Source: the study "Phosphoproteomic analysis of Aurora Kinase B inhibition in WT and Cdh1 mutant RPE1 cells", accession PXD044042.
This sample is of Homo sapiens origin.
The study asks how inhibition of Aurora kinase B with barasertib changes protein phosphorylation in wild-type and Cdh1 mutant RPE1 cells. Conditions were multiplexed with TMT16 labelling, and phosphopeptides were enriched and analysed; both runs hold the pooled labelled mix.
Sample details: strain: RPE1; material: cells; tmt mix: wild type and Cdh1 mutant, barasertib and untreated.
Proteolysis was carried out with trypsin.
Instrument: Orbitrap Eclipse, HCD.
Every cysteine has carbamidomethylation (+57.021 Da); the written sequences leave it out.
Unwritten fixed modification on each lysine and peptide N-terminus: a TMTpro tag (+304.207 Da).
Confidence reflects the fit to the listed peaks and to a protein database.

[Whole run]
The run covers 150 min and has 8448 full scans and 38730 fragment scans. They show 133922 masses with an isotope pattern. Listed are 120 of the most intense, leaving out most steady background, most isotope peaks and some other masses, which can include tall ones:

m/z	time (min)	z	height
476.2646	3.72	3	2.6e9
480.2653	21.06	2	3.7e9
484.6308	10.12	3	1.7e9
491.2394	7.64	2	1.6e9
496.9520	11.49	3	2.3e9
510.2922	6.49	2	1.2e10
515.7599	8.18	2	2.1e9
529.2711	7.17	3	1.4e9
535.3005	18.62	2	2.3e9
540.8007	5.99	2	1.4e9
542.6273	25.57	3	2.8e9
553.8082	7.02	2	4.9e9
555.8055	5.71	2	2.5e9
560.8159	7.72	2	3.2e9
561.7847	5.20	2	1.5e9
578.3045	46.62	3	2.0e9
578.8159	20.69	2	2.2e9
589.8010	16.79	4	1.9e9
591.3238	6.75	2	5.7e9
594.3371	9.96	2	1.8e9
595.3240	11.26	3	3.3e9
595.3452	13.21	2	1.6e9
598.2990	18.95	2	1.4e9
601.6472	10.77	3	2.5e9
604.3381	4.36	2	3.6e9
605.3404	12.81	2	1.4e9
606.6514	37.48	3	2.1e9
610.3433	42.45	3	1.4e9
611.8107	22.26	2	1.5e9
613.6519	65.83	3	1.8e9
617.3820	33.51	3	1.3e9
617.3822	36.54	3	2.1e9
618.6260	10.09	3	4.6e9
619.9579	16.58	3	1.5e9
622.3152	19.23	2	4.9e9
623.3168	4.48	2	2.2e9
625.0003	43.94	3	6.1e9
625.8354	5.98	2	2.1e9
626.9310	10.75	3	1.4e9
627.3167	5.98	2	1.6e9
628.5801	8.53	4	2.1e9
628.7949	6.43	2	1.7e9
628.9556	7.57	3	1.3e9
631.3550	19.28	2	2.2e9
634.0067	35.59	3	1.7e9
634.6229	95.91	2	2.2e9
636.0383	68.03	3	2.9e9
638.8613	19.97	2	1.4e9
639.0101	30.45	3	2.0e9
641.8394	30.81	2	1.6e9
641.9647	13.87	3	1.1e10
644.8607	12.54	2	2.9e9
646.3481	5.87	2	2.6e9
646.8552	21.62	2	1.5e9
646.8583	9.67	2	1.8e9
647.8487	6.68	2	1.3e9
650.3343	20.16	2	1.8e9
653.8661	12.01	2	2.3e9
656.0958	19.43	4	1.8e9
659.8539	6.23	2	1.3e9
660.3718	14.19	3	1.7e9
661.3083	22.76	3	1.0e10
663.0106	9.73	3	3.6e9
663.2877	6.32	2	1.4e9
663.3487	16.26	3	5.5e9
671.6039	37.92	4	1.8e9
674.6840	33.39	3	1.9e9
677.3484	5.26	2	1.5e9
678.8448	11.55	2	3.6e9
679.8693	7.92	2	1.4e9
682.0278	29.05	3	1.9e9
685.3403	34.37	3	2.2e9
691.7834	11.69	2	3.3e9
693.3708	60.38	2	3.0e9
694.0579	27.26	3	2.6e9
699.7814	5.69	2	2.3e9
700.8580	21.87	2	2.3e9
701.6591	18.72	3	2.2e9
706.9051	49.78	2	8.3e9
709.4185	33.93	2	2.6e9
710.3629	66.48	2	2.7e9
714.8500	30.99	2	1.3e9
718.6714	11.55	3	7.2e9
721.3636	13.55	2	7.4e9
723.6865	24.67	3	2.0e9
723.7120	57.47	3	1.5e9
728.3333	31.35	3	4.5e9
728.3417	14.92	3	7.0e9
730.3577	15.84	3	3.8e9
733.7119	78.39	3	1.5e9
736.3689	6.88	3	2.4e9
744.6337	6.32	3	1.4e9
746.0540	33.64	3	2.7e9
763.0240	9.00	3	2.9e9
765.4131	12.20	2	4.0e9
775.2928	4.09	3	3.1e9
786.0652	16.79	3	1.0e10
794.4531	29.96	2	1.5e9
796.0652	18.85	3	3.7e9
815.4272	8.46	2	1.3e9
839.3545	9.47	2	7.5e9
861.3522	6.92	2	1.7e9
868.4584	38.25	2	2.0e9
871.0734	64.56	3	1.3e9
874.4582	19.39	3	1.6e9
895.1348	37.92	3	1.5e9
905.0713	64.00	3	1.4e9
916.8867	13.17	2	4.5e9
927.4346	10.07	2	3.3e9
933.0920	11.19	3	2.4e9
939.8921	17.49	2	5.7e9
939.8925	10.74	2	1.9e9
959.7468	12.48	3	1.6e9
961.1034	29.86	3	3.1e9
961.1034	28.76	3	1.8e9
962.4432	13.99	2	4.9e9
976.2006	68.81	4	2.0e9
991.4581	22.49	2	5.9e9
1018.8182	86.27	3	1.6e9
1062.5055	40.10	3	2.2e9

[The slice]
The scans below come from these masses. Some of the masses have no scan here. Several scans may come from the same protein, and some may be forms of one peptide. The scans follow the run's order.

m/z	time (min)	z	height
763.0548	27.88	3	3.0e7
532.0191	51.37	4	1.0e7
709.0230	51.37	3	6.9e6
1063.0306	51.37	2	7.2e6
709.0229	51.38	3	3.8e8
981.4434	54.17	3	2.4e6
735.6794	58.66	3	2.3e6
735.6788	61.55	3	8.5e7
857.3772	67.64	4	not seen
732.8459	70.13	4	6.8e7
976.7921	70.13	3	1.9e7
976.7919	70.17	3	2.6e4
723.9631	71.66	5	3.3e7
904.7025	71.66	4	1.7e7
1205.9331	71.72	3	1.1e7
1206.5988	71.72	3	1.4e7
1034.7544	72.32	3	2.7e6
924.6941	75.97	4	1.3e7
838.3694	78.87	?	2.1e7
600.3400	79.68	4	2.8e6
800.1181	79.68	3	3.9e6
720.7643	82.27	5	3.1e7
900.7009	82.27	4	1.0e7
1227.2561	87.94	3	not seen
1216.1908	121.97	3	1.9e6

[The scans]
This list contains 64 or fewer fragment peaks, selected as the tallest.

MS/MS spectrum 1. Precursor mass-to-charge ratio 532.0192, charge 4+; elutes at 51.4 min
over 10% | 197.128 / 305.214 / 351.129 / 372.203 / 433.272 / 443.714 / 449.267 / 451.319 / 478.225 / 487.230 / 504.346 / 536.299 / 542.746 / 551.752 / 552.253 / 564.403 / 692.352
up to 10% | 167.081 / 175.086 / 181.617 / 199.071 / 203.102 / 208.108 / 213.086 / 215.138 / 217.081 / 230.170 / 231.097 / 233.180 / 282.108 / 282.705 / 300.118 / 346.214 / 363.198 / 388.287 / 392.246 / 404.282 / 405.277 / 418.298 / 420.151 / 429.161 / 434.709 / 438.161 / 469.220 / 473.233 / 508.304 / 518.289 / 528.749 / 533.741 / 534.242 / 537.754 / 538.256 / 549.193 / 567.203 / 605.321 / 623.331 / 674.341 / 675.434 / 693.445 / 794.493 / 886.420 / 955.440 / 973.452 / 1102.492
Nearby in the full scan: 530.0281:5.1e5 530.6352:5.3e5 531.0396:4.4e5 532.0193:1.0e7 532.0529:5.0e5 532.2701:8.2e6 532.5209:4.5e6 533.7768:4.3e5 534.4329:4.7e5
Top hit: SGSSS[Phospho]PDSEITELK
Confidence: 0.90
Also possible: SGSSSPDS[Phospho]EITELK, 0.05
Positional isomers that this scan does not fully resolve.
Ion assignments (top candidate): 451.319 [y1] | 564.403 [y2] | 282.705 [y2++] | 693.445 [y3] | 794.493 [y4] | 392.246 [b1] | 449.267 [b2] | 536.299 [b3] | 623.331 [b4] | 675.434 [y3-H2O] | 518.289 [b3-H2O] | 605.321 [b4-H2O] | 692.352 [b5-H3PO4] | 508.304 [a3] | 282.108 [int. PDS-H2O] | 300.118 [int. PDS] | 429.161 [int. PDSE] | 305.214 [tag ion]

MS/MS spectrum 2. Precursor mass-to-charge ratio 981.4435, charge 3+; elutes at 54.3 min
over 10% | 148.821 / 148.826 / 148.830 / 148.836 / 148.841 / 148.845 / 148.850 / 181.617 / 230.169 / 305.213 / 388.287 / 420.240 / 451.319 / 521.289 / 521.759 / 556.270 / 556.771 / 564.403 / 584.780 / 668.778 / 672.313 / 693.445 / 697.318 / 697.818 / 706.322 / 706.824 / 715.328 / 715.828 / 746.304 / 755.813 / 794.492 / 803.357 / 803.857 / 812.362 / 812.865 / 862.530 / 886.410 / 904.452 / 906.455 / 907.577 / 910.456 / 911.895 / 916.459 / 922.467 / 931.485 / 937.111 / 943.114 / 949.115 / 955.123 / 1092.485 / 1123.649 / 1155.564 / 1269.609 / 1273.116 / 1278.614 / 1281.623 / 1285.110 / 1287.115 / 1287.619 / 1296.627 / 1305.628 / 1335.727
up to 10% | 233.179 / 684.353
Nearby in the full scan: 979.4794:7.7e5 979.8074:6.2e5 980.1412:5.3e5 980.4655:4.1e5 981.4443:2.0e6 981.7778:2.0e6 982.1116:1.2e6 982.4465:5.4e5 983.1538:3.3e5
Against scan 1, the neutral mass is about 817.26 Da heavier. The peaks in common include scan 1's y1, y2, y3 and y4.
Top hit: DTYSDRS[Phospho]GSSS[Phospho]PDSEITELK
Confidence: 0.70
Also possible: DTYSDRS[Phospho]GSS[Phospho]SPDSEITELK, 0.15; DTYSDRS[Phospho]GS[Phospho]SSPDSEITELK, 0.10
Positional isomers that this scan does not fully resolve.
Ion assignments (top candidate): 451.319 [y1] | 564.403 [y2] | 693.445 [y3] | 794.492 [y4] | 907.577 [y5] | 1123.649 [y7] | 1335.727 [y9] | 420.240 [b1] | 521.289 [b2] | 684.353 [b3] | 886.410 [b5] | 521.759 [b6++] | 556.270 [b7-H3PO4++] | 584.780 [b8-H3PO4++] | 668.778 [b9-NH3++] | 305.213 [tag ion] | 556.771 [b7-H3PO4++ iso1]

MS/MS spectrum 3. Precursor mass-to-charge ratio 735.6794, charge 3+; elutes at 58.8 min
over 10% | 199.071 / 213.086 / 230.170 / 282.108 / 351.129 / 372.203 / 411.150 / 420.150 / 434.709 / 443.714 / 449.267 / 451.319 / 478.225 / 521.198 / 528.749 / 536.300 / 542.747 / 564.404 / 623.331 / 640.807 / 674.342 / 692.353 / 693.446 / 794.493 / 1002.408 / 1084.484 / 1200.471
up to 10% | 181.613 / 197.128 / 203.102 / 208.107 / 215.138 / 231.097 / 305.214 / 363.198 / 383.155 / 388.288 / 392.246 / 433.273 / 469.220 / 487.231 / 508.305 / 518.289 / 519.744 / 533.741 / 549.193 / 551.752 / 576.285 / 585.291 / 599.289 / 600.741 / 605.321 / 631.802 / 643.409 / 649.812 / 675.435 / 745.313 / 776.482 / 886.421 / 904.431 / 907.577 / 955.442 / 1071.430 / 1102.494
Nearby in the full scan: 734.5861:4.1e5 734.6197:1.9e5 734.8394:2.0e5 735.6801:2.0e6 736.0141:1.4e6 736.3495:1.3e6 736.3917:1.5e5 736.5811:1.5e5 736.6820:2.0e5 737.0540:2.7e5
Relative to scan 1, this peptide measures about 79.97 Da heavier. The peaks in common include that scan's b1, b2, b3, b4, y1, y2, y3 and y4.
Top hit: SGSSS[Phospho]PDS[Phospho]EITELK
Confidence: 0.98
Also possible: -
Ion assignments: 451.319 [y1] | 564.404 [y2] | 693.446 [y3] | 794.493 [y4] | 907.577 [y5] | 392.246 [b1] | 449.267 [b2] | 536.300 [b3] | 623.331 [b4] | 1002.408 [b7] | 675.435 [y3-H2O] | 776.482 [y4-H2O] | 518.289 [b3-H2O] | 605.321 [b4-H2O] | 692.353 [b5-H3PO4] | 904.431 [b7-H3PO4] | 1071.430 [b8-H3PO4] | 1200.471 [b9-H3PO4] | 508.305 [a3] | 197.128 [int. IT-H2O] | 203.102 [int. TE-CO] | 213.086 [int. PD] | 215.138 [int. IT] | 231.097 [int. TE] | 305.214 [tag ion]

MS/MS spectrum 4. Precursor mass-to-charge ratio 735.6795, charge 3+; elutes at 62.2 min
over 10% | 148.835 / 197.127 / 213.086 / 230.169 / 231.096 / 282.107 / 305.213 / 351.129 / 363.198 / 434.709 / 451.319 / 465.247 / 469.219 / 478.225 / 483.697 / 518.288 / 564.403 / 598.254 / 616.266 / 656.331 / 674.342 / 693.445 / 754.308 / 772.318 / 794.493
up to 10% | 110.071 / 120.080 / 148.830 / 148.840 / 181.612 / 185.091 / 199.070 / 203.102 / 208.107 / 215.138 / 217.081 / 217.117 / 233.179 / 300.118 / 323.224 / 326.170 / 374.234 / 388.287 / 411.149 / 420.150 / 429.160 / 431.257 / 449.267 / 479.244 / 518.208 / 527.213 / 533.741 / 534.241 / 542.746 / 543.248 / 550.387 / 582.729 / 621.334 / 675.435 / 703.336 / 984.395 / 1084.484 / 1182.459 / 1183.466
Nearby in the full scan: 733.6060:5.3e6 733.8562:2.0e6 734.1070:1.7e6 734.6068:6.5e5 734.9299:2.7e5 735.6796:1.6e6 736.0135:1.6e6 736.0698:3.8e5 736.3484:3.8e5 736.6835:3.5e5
Same precursor as scan 3, but 3 min later. A modification may sit on another residue here, which would move the fragments between the two sites. Recurring here: scan 3's y1, y2, y3 and y4.
Top hit: S[Phospho]GSSS[Phospho]PDSEITELK
Confidence: 0.50
Also possible: SGS[Phospho]SS[Phospho]PDSEITELK, 0.25; S[Phospho]GSS[Phospho]SPDSEITELK, 0.15; SGS[Phospho]S[Phospho]SPDSEITELK, 0.05
Positional isomers that this scan does not fully resolve.
Ion assignments (top candidate): 451.319 [y1] | 564.403 [y2] | 693.445 [y3] | 794.493 [y4] | 616.266 [b3] | 675.435 [y3-H2O] | 431.257 [b2-H3PO4] | 518.288 [b3-H3PO4] | 598.254 [b3-H2O] | 772.318 [b5-H3PO4] | 984.395 [b7-H3PO4] | 282.107 [int. PDS-H2O] | 300.118 [int. PDS] | 429.160 [int. PDSE] | 305.213 [tag ion]

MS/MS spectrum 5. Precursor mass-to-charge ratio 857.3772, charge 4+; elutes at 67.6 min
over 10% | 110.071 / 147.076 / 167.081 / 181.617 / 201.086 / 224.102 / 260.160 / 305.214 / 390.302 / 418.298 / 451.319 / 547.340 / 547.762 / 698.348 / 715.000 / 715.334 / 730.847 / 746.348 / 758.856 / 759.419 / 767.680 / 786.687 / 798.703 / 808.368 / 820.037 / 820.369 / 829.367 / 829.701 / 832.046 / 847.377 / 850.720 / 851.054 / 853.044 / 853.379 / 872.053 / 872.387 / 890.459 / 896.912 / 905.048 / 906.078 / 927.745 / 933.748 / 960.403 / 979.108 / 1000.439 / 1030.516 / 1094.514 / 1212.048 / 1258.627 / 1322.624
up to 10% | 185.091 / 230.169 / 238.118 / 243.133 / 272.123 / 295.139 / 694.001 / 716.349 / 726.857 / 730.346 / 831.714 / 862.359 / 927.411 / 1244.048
Top hit: IEPDMM[Oxidation]GVEHGFETAS[Phospho]HEGEAGPSAEALQ
Confidence: 0.35
Also possible: IEPDMM[Oxidation]GVEHGFETASHEGEAGPS[Phospho]AEALQ, 0.35; IEPDMM[Oxidation]GVEHGFET[Phospho]ASHEGEAGPSAEALQ, 0.15
Positional isomers that this scan does not fully resolve.
Ion assignments (top candidate): 147.076 [y1] | 260.160 [y2] | 418.298 [b1] | 547.340 [b2] | 759.419 [b4] | 890.459 [b5] | 1094.514 [b7] | 1322.624 [b9] | 730.346 [b10++] | 758.856 [b11++] | 896.912 [b13++] | 243.133 [y2-NH3] | 1030.516 [b7-CH4SO] | 1258.627 [b9-CH4SO] | 390.302 [a1] | 272.123 [int. AEA] | 110.071 [imm(H)] | 305.214 [tag ion] | 730.847 [b10++ iso1]

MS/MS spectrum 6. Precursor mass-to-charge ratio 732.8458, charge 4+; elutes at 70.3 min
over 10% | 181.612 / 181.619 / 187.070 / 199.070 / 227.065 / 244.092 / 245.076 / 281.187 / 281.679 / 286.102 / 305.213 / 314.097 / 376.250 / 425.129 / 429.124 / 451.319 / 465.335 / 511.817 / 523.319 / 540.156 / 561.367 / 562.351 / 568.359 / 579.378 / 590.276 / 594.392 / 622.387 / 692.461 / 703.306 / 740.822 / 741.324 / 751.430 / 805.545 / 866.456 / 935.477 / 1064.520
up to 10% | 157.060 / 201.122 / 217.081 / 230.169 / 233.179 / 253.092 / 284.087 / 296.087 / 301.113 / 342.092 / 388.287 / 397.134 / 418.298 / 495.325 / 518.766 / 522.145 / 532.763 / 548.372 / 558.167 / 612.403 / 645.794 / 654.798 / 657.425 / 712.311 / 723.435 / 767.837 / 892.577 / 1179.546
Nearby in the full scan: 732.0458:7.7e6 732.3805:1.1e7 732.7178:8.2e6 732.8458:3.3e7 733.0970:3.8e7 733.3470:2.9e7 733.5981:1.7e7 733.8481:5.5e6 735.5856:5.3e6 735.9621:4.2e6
Top hit: AFVEDS[Phospho]EDEDGAGEGGSSLLQK
Confidence: 0.99
Also possible: -
Ion assignments: 451.319 [y1] | 579.378 [y2] | 692.461 [y3] | 805.545 [y4] | 892.577 [y5] | 376.250 [b1] | 523.319 [b2] | 622.387 [b3] | 751.430 [b4] | 866.456 [b5] | 561.367 [y2-H2O] | 562.351 [y2-NH3] | 281.679 [y2-NH3++] | 935.477 [b6-H3PO4] | 1064.520 [b7-H3PO4] | 1179.546 [b8-H3PO4] | 495.325 [a2] | 594.392 [a3] | 723.435 [a4] | 187.070 [int. GE] | 201.122 [int. SL] | 217.081 [int. ED-CO] | 227.065 [int. ED-H2O] | 244.092 [int. DGA] | 245.076 [int. ED] | 301.113 [int. DGAG] | 305.213 [tag ion]

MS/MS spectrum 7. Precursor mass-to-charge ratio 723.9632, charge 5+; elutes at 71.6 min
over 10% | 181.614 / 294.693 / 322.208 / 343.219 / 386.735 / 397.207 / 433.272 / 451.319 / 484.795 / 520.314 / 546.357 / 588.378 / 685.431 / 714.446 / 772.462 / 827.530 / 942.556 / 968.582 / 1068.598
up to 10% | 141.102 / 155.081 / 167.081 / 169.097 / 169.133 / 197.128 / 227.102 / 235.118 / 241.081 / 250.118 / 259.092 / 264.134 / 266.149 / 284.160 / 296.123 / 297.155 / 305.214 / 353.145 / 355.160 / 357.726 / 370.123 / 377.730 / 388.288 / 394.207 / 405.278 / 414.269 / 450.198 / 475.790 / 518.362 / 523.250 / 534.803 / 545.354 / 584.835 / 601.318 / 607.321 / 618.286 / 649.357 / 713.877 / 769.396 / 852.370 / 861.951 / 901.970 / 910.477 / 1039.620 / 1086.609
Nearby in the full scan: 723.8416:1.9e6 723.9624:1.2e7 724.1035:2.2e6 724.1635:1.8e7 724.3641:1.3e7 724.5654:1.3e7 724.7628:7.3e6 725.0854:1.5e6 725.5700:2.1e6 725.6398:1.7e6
Top hit: QLPALDGSLM[Oxidation]GPES[Phospho]PPAQEEEAPVSPHK
Confidence: 0.75
Also possible: QLPALDGS[Phospho]LM[Oxidation]GPESPPAQEEEAPVSPHK, 0.20
Positional isomers that this scan does not fully resolve.
Ion assignments (top candidate): 451.319 [y1] | 588.378 [y2] | 294.693 [y2++] | 685.431 [y3] | 343.219 [y3++] | 772.462 [y4] | 386.735 [y4++] | 968.582 [y6] | 484.795 [y6++] | 1039.620 [y7] | 520.314 [y7++] | 584.835 [y8++] | 649.357 [y9++] | 713.877 [y10++] | 861.951 [y13++] | 910.477 [y14++] | 607.321 [y14+++] | 433.272 [b1] | 546.357 [b2] | 714.446 [b4] | 827.530 [b5] | 942.556 [b6] | 1086.609 [b8] | 377.730 [y4-H2O++] | 475.790 [y6-H2O++] | 769.396 [y11-NH3++] | 901.970 [y14-NH3++] | 1068.598 [b8-H2O] | 405.278 [a1] | 518.362 [a2] | 141.102 [int. PA-CO] | 155.081 [int. GP] | 169.097 [int. PA] | 169.133 [int. PV-CO] | 197.128 [int. PV] | 227.102 [int. PE] | 235.118 [int. PH] | 241.081 [int. EE-H2O] | 259.092 [int. EE] | 266.149 [int. PPA] | 284.160 [int. PVS] | 297.155 [int. PAQ] | 394.207 [int. PPAQ] | 397.207 [int. PALD] | 523.250 [int. PPAQE] | 305.214 [tag ion]

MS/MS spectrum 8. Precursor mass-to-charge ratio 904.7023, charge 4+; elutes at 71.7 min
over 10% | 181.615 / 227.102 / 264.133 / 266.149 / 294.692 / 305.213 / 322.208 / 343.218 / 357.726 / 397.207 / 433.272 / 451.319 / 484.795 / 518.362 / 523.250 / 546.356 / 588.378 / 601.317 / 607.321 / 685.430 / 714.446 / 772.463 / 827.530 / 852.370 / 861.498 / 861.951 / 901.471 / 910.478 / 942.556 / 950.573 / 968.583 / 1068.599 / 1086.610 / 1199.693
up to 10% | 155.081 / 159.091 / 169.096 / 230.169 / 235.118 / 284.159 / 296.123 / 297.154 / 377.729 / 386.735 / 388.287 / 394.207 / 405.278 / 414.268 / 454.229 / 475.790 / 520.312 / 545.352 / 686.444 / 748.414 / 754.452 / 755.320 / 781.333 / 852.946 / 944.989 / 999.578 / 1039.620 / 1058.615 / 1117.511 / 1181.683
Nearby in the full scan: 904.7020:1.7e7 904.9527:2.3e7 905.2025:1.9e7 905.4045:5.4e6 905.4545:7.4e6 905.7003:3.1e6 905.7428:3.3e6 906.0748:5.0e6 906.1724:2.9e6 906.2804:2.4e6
Top hit: QLPALDGSLM[Oxidation]GPES[Phospho]PPAQEEEAPVSPHK
Confidence: 0.99
Also possible: -
Ion assignments: 451.319 [y1] | 588.378 [y2] | 294.692 [y2++] | 685.430 [y3] | 343.218 [y3++] | 772.463 [y4] | 386.735 [y4++] | 968.583 [y6] | 484.795 [y6++] | 1039.620 [y7] | 520.312 [y7++] | 861.951 [y13++] | 910.478 [y14++] | 607.321 [y14+++] | 433.272 [b1] | 546.356 [b2] | 714.446 [b4] | 827.530 [b5] | 942.556 [b6] | 999.578 [b7] | 1086.610 [b8] | 1199.693 [b9] | 754.452 [y4-H2O] | 377.729 [y4-H2O++] | 950.573 [y6-H2O] | 475.790 [y6-H2O++] | 852.946 [y13-H2O++] | 901.471 [y14-H2O++] | 944.989 [y15-H3PO4++] | 1068.599 [b8-H2O] | 1181.683 [b9-H2O] | 405.278 [a1] | 518.362 [a2] | 1058.615 [a8] | 155.081 [int. GP] | 169.096 [int. PA] | 227.102 [int. PE] | 235.118 [int. PH] | 266.149 [int. PPA] | 284.159 [int. PVS] | 297.154 [int. PAQ] | 394.207 [int. PPAQ] | 397.207 [int. PALD] | 454.229 [int. PALDG] | 523.250 [int. PPAQE] | 305.213 [tag ion]

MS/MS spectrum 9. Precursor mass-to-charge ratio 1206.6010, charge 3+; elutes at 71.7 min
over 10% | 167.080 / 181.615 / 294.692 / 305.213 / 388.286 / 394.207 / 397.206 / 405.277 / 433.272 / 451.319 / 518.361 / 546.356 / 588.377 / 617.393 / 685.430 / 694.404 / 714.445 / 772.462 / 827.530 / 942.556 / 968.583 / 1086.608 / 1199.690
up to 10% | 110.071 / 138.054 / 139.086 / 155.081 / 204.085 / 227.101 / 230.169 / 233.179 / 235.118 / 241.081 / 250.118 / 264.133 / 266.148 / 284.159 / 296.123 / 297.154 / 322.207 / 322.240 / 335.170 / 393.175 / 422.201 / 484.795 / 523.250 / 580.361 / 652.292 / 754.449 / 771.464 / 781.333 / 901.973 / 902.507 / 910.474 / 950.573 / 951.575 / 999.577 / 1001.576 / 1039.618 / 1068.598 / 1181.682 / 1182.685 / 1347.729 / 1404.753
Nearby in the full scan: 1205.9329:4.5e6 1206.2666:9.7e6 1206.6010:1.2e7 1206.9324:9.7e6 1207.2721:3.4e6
Top hit: QLPALDGSLM[Oxidation]GPES[Phospho]PPAQEEEAPVSPHK at M+2
Confidence: 0.99
Also possible: -
Ion assignments: 451.319 [y1] | 588.377 [y2] | 294.692 [y2++] | 685.430 [y3] | 772.462 [y4] | 968.583 [y6] | 484.795 [y6++] | 1039.618 [y7] | 910.474 [y14++] | 433.272 [b1] | 546.356 [b2] | 714.445 [b4] | 827.530 [b5] | 942.556 [b6] | 999.577 [b7] | 1086.608 [b8] | 1199.690 [b9] | 754.449 [y4-H2O] | 950.573 [y6-H2O] | 1068.598 [b8-H2O] | 1181.682 [b9-H2O] | 405.277 [a1] | 518.361 [a2] | 155.081 [int. GP] | 227.101 [int. PE] | 235.118 [int. PH] | 266.148 [int. PPA] | 284.159 [int. PVS] | 297.154 [int. PAQ] | 394.207 [int. PPAQ] | 397.206 [int. PALD] | 523.250 [int. PPAQE] | 652.292 [int. PPAQEE] | 110.071 [imm(H)] | 305.213 [tag ion] | 951.575 [y6-H2O iso1] | 1182.685 [b9-H2O iso1]

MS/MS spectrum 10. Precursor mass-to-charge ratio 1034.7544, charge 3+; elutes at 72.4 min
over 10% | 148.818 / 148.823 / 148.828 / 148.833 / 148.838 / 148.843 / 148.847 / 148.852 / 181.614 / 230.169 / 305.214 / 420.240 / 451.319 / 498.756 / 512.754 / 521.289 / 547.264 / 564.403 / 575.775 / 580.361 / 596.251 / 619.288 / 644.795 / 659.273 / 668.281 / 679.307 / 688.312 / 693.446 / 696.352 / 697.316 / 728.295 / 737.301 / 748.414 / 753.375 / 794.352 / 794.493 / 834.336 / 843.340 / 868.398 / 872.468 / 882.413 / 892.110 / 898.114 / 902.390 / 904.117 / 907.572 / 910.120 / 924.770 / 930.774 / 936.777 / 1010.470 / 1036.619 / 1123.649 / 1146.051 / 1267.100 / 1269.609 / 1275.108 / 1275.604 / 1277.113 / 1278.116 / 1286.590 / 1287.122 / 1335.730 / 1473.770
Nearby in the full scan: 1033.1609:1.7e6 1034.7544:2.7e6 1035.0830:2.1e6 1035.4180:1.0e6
Compared with scan 3, the neutral mass is about 897.22 Da heavier. Recurring here: that scan's y1, y2, y3, y4 and y5.
Top hit: DTYS[Phospho]DRS[Phospho]GSS[Phospho]S[Phospho]PDSEITELK
Confidence: 0.75
Also possible: DTYS[Phospho]DRSGS[Phospho]S[Phospho]S[Phospho]PDSEITELK, 0.15
Positional isomers that this scan does not fully resolve.
Ion assignments (top candidate): 451.319 [y1] | 564.403 [y2] | 693.446 [y3] | 794.493 [y4] | 907.572 [y5] | 1036.619 [y6] | 1123.649 [y7] | 1335.730 [y9] | 420.240 [b1] | 521.289 [b2] | 753.375 [b4-H3PO4] | 868.398 [b5-H3PO4] | 512.754 [b6-H3PO4++] | 596.251 [b7-H3PO4++] | 668.281 [b9-H3PO4++] | 305.214 [tag ion]

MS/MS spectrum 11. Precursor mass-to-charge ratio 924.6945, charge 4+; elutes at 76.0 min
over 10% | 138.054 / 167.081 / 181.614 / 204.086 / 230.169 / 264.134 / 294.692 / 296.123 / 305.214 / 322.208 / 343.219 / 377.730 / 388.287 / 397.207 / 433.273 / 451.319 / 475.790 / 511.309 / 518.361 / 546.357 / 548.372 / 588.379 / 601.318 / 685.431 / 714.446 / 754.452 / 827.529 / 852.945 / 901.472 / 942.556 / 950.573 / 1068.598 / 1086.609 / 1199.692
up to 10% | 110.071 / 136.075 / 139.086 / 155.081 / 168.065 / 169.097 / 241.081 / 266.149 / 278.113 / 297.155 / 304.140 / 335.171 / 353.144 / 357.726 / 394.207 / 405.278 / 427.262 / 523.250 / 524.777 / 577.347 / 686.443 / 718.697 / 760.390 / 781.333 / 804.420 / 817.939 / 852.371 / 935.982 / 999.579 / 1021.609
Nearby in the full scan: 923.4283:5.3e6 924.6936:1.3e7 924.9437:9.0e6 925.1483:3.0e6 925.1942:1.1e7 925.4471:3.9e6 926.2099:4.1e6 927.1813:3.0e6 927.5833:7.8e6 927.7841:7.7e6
Compared with scan 8, this peptide measures about 79.97 Da heavier. Shared peaks include that scan's b7, b8, b9, y1, y2, y2++, y3 and y3++. Shifted by that mass, divided by the ion's charge: scan 8's y6++ to 524.777.
Top hit: QLPALDGSLM[Oxidation]GPES[Phospho]PPAQEEEAPVS[Phospho]PHK
Confidence: 0.99
Also possible: -
Ion assignments: 451.319 [y1] | 588.379 [y2] | 294.692 [y2++] | 685.431 [y3] | 343.219 [y3++] | 524.777 [y6++] | 433.273 [b1] | 546.357 [b2] | 714.446 [b4] | 827.529 [b5] | 942.556 [b6] | 999.579 [b7] | 1086.609 [b8] | 1199.692 [b9] | 754.452 [y4-H3PO4] | 377.730 [y4-H3PO4++] | 427.262 [y5-H3PO4++] | 950.573 [y6-H3PO4] | 475.790 [y6-H3PO4++] | 1021.609 [y7-H3PO4] | 511.309 [y7-H3PO4++] | 804.420 [y12-H3PO4++] | 852.945 [y13-H3PO4++] | 901.472 [y14-H3PO4++] | 1068.598 [b8-H2O] | 405.278 [a1] | 518.361 [a2] | 155.081 [int. GP] | 169.097 [int. PA] | 266.149 [int. PPA] | 297.155 [int. PAQ] | 394.207 [int. PPAQ] | 397.207 [int. PALD] | 523.250 [int. PPAQE] | 110.071 [imm(H)] | 305.214 [tag ion]

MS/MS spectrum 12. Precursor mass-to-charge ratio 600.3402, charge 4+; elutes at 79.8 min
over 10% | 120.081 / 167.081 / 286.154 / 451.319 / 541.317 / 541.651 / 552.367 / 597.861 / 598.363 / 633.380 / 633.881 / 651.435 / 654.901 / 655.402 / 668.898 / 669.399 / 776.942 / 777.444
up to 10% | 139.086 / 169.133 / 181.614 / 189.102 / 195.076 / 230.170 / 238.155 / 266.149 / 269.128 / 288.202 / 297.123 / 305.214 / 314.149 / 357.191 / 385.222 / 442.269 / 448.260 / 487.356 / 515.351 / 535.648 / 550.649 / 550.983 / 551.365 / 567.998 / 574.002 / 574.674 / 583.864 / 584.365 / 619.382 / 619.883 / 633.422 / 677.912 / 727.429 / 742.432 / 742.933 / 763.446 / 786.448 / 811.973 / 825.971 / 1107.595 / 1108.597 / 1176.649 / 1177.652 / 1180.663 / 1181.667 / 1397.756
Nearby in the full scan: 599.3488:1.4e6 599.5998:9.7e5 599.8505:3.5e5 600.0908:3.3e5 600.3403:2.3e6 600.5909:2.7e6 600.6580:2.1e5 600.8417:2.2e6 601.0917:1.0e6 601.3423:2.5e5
Top hit: PLPDRPTLAAFS[Phospho]PVTK
Confidence: 0.99
Also possible: -
Ion assignments: 451.319 [y1] | 552.367 [y2] | 651.435 [y3] | 515.351 [b2] | 727.429 [b4] | 442.269 [b5++] | 541.317 [b7++] | 597.861 [b8++] | 633.380 [b9++] | 668.898 [b10++] | 742.432 [b11++] | 633.422 [y3-H2O] | 776.942 [b12-H3PO4++] | 487.356 [a2] | 120.081 [imm(F)] | 305.214 [tag ion] | 598.363 [b8++ iso1] | 633.881 [b9++ iso1] | 669.399 [b10++ iso1]

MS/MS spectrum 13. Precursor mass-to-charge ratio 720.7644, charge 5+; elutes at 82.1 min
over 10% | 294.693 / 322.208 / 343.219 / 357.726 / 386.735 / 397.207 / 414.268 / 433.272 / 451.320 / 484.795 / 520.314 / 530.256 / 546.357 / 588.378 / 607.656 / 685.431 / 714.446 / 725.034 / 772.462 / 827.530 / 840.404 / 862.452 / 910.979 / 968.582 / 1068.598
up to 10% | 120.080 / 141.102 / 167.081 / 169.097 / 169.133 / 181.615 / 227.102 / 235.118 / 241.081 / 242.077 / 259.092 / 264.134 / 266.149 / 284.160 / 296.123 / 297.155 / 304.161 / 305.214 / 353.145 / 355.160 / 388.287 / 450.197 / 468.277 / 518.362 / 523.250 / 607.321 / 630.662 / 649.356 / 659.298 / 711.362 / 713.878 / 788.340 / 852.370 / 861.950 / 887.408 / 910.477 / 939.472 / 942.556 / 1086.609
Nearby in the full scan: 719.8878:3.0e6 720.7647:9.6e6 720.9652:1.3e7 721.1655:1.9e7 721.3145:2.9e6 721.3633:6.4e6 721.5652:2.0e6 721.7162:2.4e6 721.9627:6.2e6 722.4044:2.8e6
Against scan 8, this peptide measures about 15.99 Da lighter. Shared peaks include scan 8's y4, y4++, y6, y6++, y7++, y13++, y14++ and y14+++.
Top hit: QLPALDGSLMGPES[Phospho]PPAQEEEAPVSPHK
Confidence: 0.95
Also possible: QLPALDGS[Phospho]LMGPESPPAQEEEAPVSPHK, 0.05
Positional isomers that this scan does not fully resolve.
Ion assignments (top candidate): 451.320 [y1] | 588.378 [y2] | 294.693 [y2++] | 685.431 [y3] | 343.219 [y3++] | 772.462 [y4] | 386.735 [y4++] | 968.582 [y6] | 484.795 [y6++] | 520.314 [y7++] | 649.356 [y9++] | 713.878 [y10++] | 861.950 [y13++] | 910.477 [y14++] | 607.321 [y14+++] | 433.272 [b1] | 546.357 [b2] | 714.446 [b4] | 827.530 [b5] | 942.556 [b6] | 1086.609 [b8] | 1068.598 [b8-H2O] | 518.362 [a2] | 141.102 [int. PA-CO] | 169.097 [int. PA] | 227.102 [int. PE] | 235.118 [int. PH] | 241.081 [int. EE-H2O] | 259.092 [int. EE] | 266.149 [int. PPA] | 284.160 [int. PVS] | 297.155 [int. PAQ] | 397.207 [int. PALD] | 523.250 [int. PPAQE] | 305.214 [tag ion] | 607.656 [y14+++ iso1] | 862.452 [y13++ iso1] | 910.979 [y14++ iso1]

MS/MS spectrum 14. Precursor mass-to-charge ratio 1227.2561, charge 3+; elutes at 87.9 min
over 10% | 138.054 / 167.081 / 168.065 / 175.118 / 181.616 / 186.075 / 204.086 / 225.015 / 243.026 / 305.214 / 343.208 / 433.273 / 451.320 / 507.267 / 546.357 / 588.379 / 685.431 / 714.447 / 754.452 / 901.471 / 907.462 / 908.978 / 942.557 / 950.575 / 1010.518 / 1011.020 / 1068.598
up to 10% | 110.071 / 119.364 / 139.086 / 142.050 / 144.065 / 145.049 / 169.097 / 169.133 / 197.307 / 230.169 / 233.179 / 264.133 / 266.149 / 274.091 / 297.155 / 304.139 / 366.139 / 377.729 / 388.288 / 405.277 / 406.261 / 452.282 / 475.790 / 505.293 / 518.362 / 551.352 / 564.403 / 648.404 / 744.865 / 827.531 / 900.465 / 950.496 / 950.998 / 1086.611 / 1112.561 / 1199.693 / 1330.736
Compared with scan 13, this peptide measures about 79.96 Da heavier. The peaks in common include scan 13's b2, b4, b5, b6, b8, y1, y2 and y3.
Top hit: QLPALDGSLMGPES[Phospho]PPAQEEEAPVS[Phospho]PHK
Confidence: 0.99
Also possible: -
Ion assignments: 451.320 [y1] | 588.379 [y2] | 685.431 [y3] | 433.273 [b1] | 546.357 [b2] | 714.447 [b4] | 827.531 [b5] | 942.557 [b6] | 1086.611 [b8] | 1199.693 [b9] | 1330.736 [b10] | 754.452 [y4-H3PO4] | 377.729 [y4-H3PO4++] | 950.575 [y6-H3PO4] | 475.790 [y6-H3PO4++] | 901.471 [y14-H3PO4++] | 1068.598 [b8-H2O] | 405.277 [a1] | 518.362 [a2] | 266.149 [int. PPA] | 297.155 [int. PAQ] | 110.071 [imm(H)] | 305.214 [tag ion]

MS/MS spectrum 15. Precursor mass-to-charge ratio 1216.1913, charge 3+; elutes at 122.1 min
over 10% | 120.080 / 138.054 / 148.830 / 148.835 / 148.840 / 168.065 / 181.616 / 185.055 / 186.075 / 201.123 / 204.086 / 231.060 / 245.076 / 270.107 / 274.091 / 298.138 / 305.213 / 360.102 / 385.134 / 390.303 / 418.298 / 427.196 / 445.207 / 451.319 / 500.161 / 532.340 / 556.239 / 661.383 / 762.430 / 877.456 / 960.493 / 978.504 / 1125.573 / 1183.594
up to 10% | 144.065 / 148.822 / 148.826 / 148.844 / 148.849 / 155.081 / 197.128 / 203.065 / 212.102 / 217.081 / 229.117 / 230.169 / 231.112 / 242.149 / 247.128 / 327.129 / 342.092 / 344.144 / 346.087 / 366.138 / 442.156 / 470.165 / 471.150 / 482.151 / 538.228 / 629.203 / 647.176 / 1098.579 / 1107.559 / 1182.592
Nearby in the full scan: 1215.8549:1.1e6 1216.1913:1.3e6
Top hit: unidentified

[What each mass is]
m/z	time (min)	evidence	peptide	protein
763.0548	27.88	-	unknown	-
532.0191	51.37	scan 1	SGSSS[Phospho]PDSEITELK (site uncertain)	CTPS1
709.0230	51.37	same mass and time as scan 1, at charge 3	SGSSS[Phospho]PDSEITELK (site uncertain)	CTPS1
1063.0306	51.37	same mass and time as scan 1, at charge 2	SGSSS[Phospho]PDSEITELK (site uncertain)	CTPS1
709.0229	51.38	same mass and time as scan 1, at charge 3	SGSSS[Phospho]PDSEITELK (site uncertain)	CTPS1
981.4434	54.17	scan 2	DTYSDRS[Phospho]GSSS[Phospho]PDSEITELK (site uncertain)	CTPS1
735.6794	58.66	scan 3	SGSSS[Phospho]PDS[Phospho]EITELK	CTPS1
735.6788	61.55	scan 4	S[Phospho]GSSS[Phospho]PDSEITELK (site uncertain)	CTPS1
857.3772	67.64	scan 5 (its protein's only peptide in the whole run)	IEPDMM[Oxidation]GVEHGFETAS[Phospho]HEGEAGPSAEALQ (site uncertain)	NACC1 (rests on one peptide)
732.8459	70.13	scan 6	AFVEDS[Phospho]EDEDGAGEGGSSLLQK	KRI1
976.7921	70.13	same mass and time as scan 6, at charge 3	AFVEDS[Phospho]EDEDGAGEGGSSLLQK	KRI1
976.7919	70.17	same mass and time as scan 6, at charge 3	AFVEDS[Phospho]EDEDGAGEGGSSLLQK	KRI1
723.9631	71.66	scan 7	QLPALDGSLM[Oxidation]GPES[Phospho]PPAQEEEAPVSPHK (site uncertain)	KRI1
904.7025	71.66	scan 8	QLPALDGSLM[Oxidation]GPES[Phospho]PPAQEEEAPVSPHK	KRI1
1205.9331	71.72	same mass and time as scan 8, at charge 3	QLPALDGSLM[Oxidation]GPES[Phospho]PPAQEEEAPVSPHK	KRI1
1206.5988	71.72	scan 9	QLPALDGSLM[Oxidation]GPES[Phospho]PPAQEEEAPVSPHK at M+2	KRI1
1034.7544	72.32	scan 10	DTYS[Phospho]DRS[Phospho]GSS[Phospho]S[Phospho]PDSEITELK (site uncertain)	CTPS1
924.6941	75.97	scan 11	QLPALDGSLM[Oxidation]GPES[Phospho]PPAQEEEAPVS[Phospho]PHK	KRI1
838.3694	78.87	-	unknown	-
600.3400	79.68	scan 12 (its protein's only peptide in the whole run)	PLPDRPTLAAFS[Phospho]PVTK	MAPKBP1 (rests on one peptide)
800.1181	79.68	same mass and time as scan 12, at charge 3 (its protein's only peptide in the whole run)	PLPDRPTLAAFS[Phospho]PVTK	MAPKBP1 (rests on one peptide)
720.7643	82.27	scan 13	QLPALDGSLMGPES[Phospho]PPAQEEEAPVSPHK (site uncertain)	KRI1
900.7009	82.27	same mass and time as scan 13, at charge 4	QLPALDGSLMGPES[Phospho]PPAQEEEAPVSPHK (site uncertain)	KRI1
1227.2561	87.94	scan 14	QLPALDGSLMGPES[Phospho]PPAQEEEAPVS[Phospho]PHK	KRI1
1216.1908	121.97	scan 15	unknown	-

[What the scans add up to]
- Scans 1, 2, 3, 4 and 10: 2 peptides of CTP synthase 1 (CTPS1, P17812). These scans cover residues 565-584 of its 591 residues.
- Scans 6, 7, 8, 9, 11, 13 and 14: 2 peptides of Protein KRI1 homolog (KRI1, Q8N9T8). These scans cover residues 166-187 and 615-642 of its 703 residues.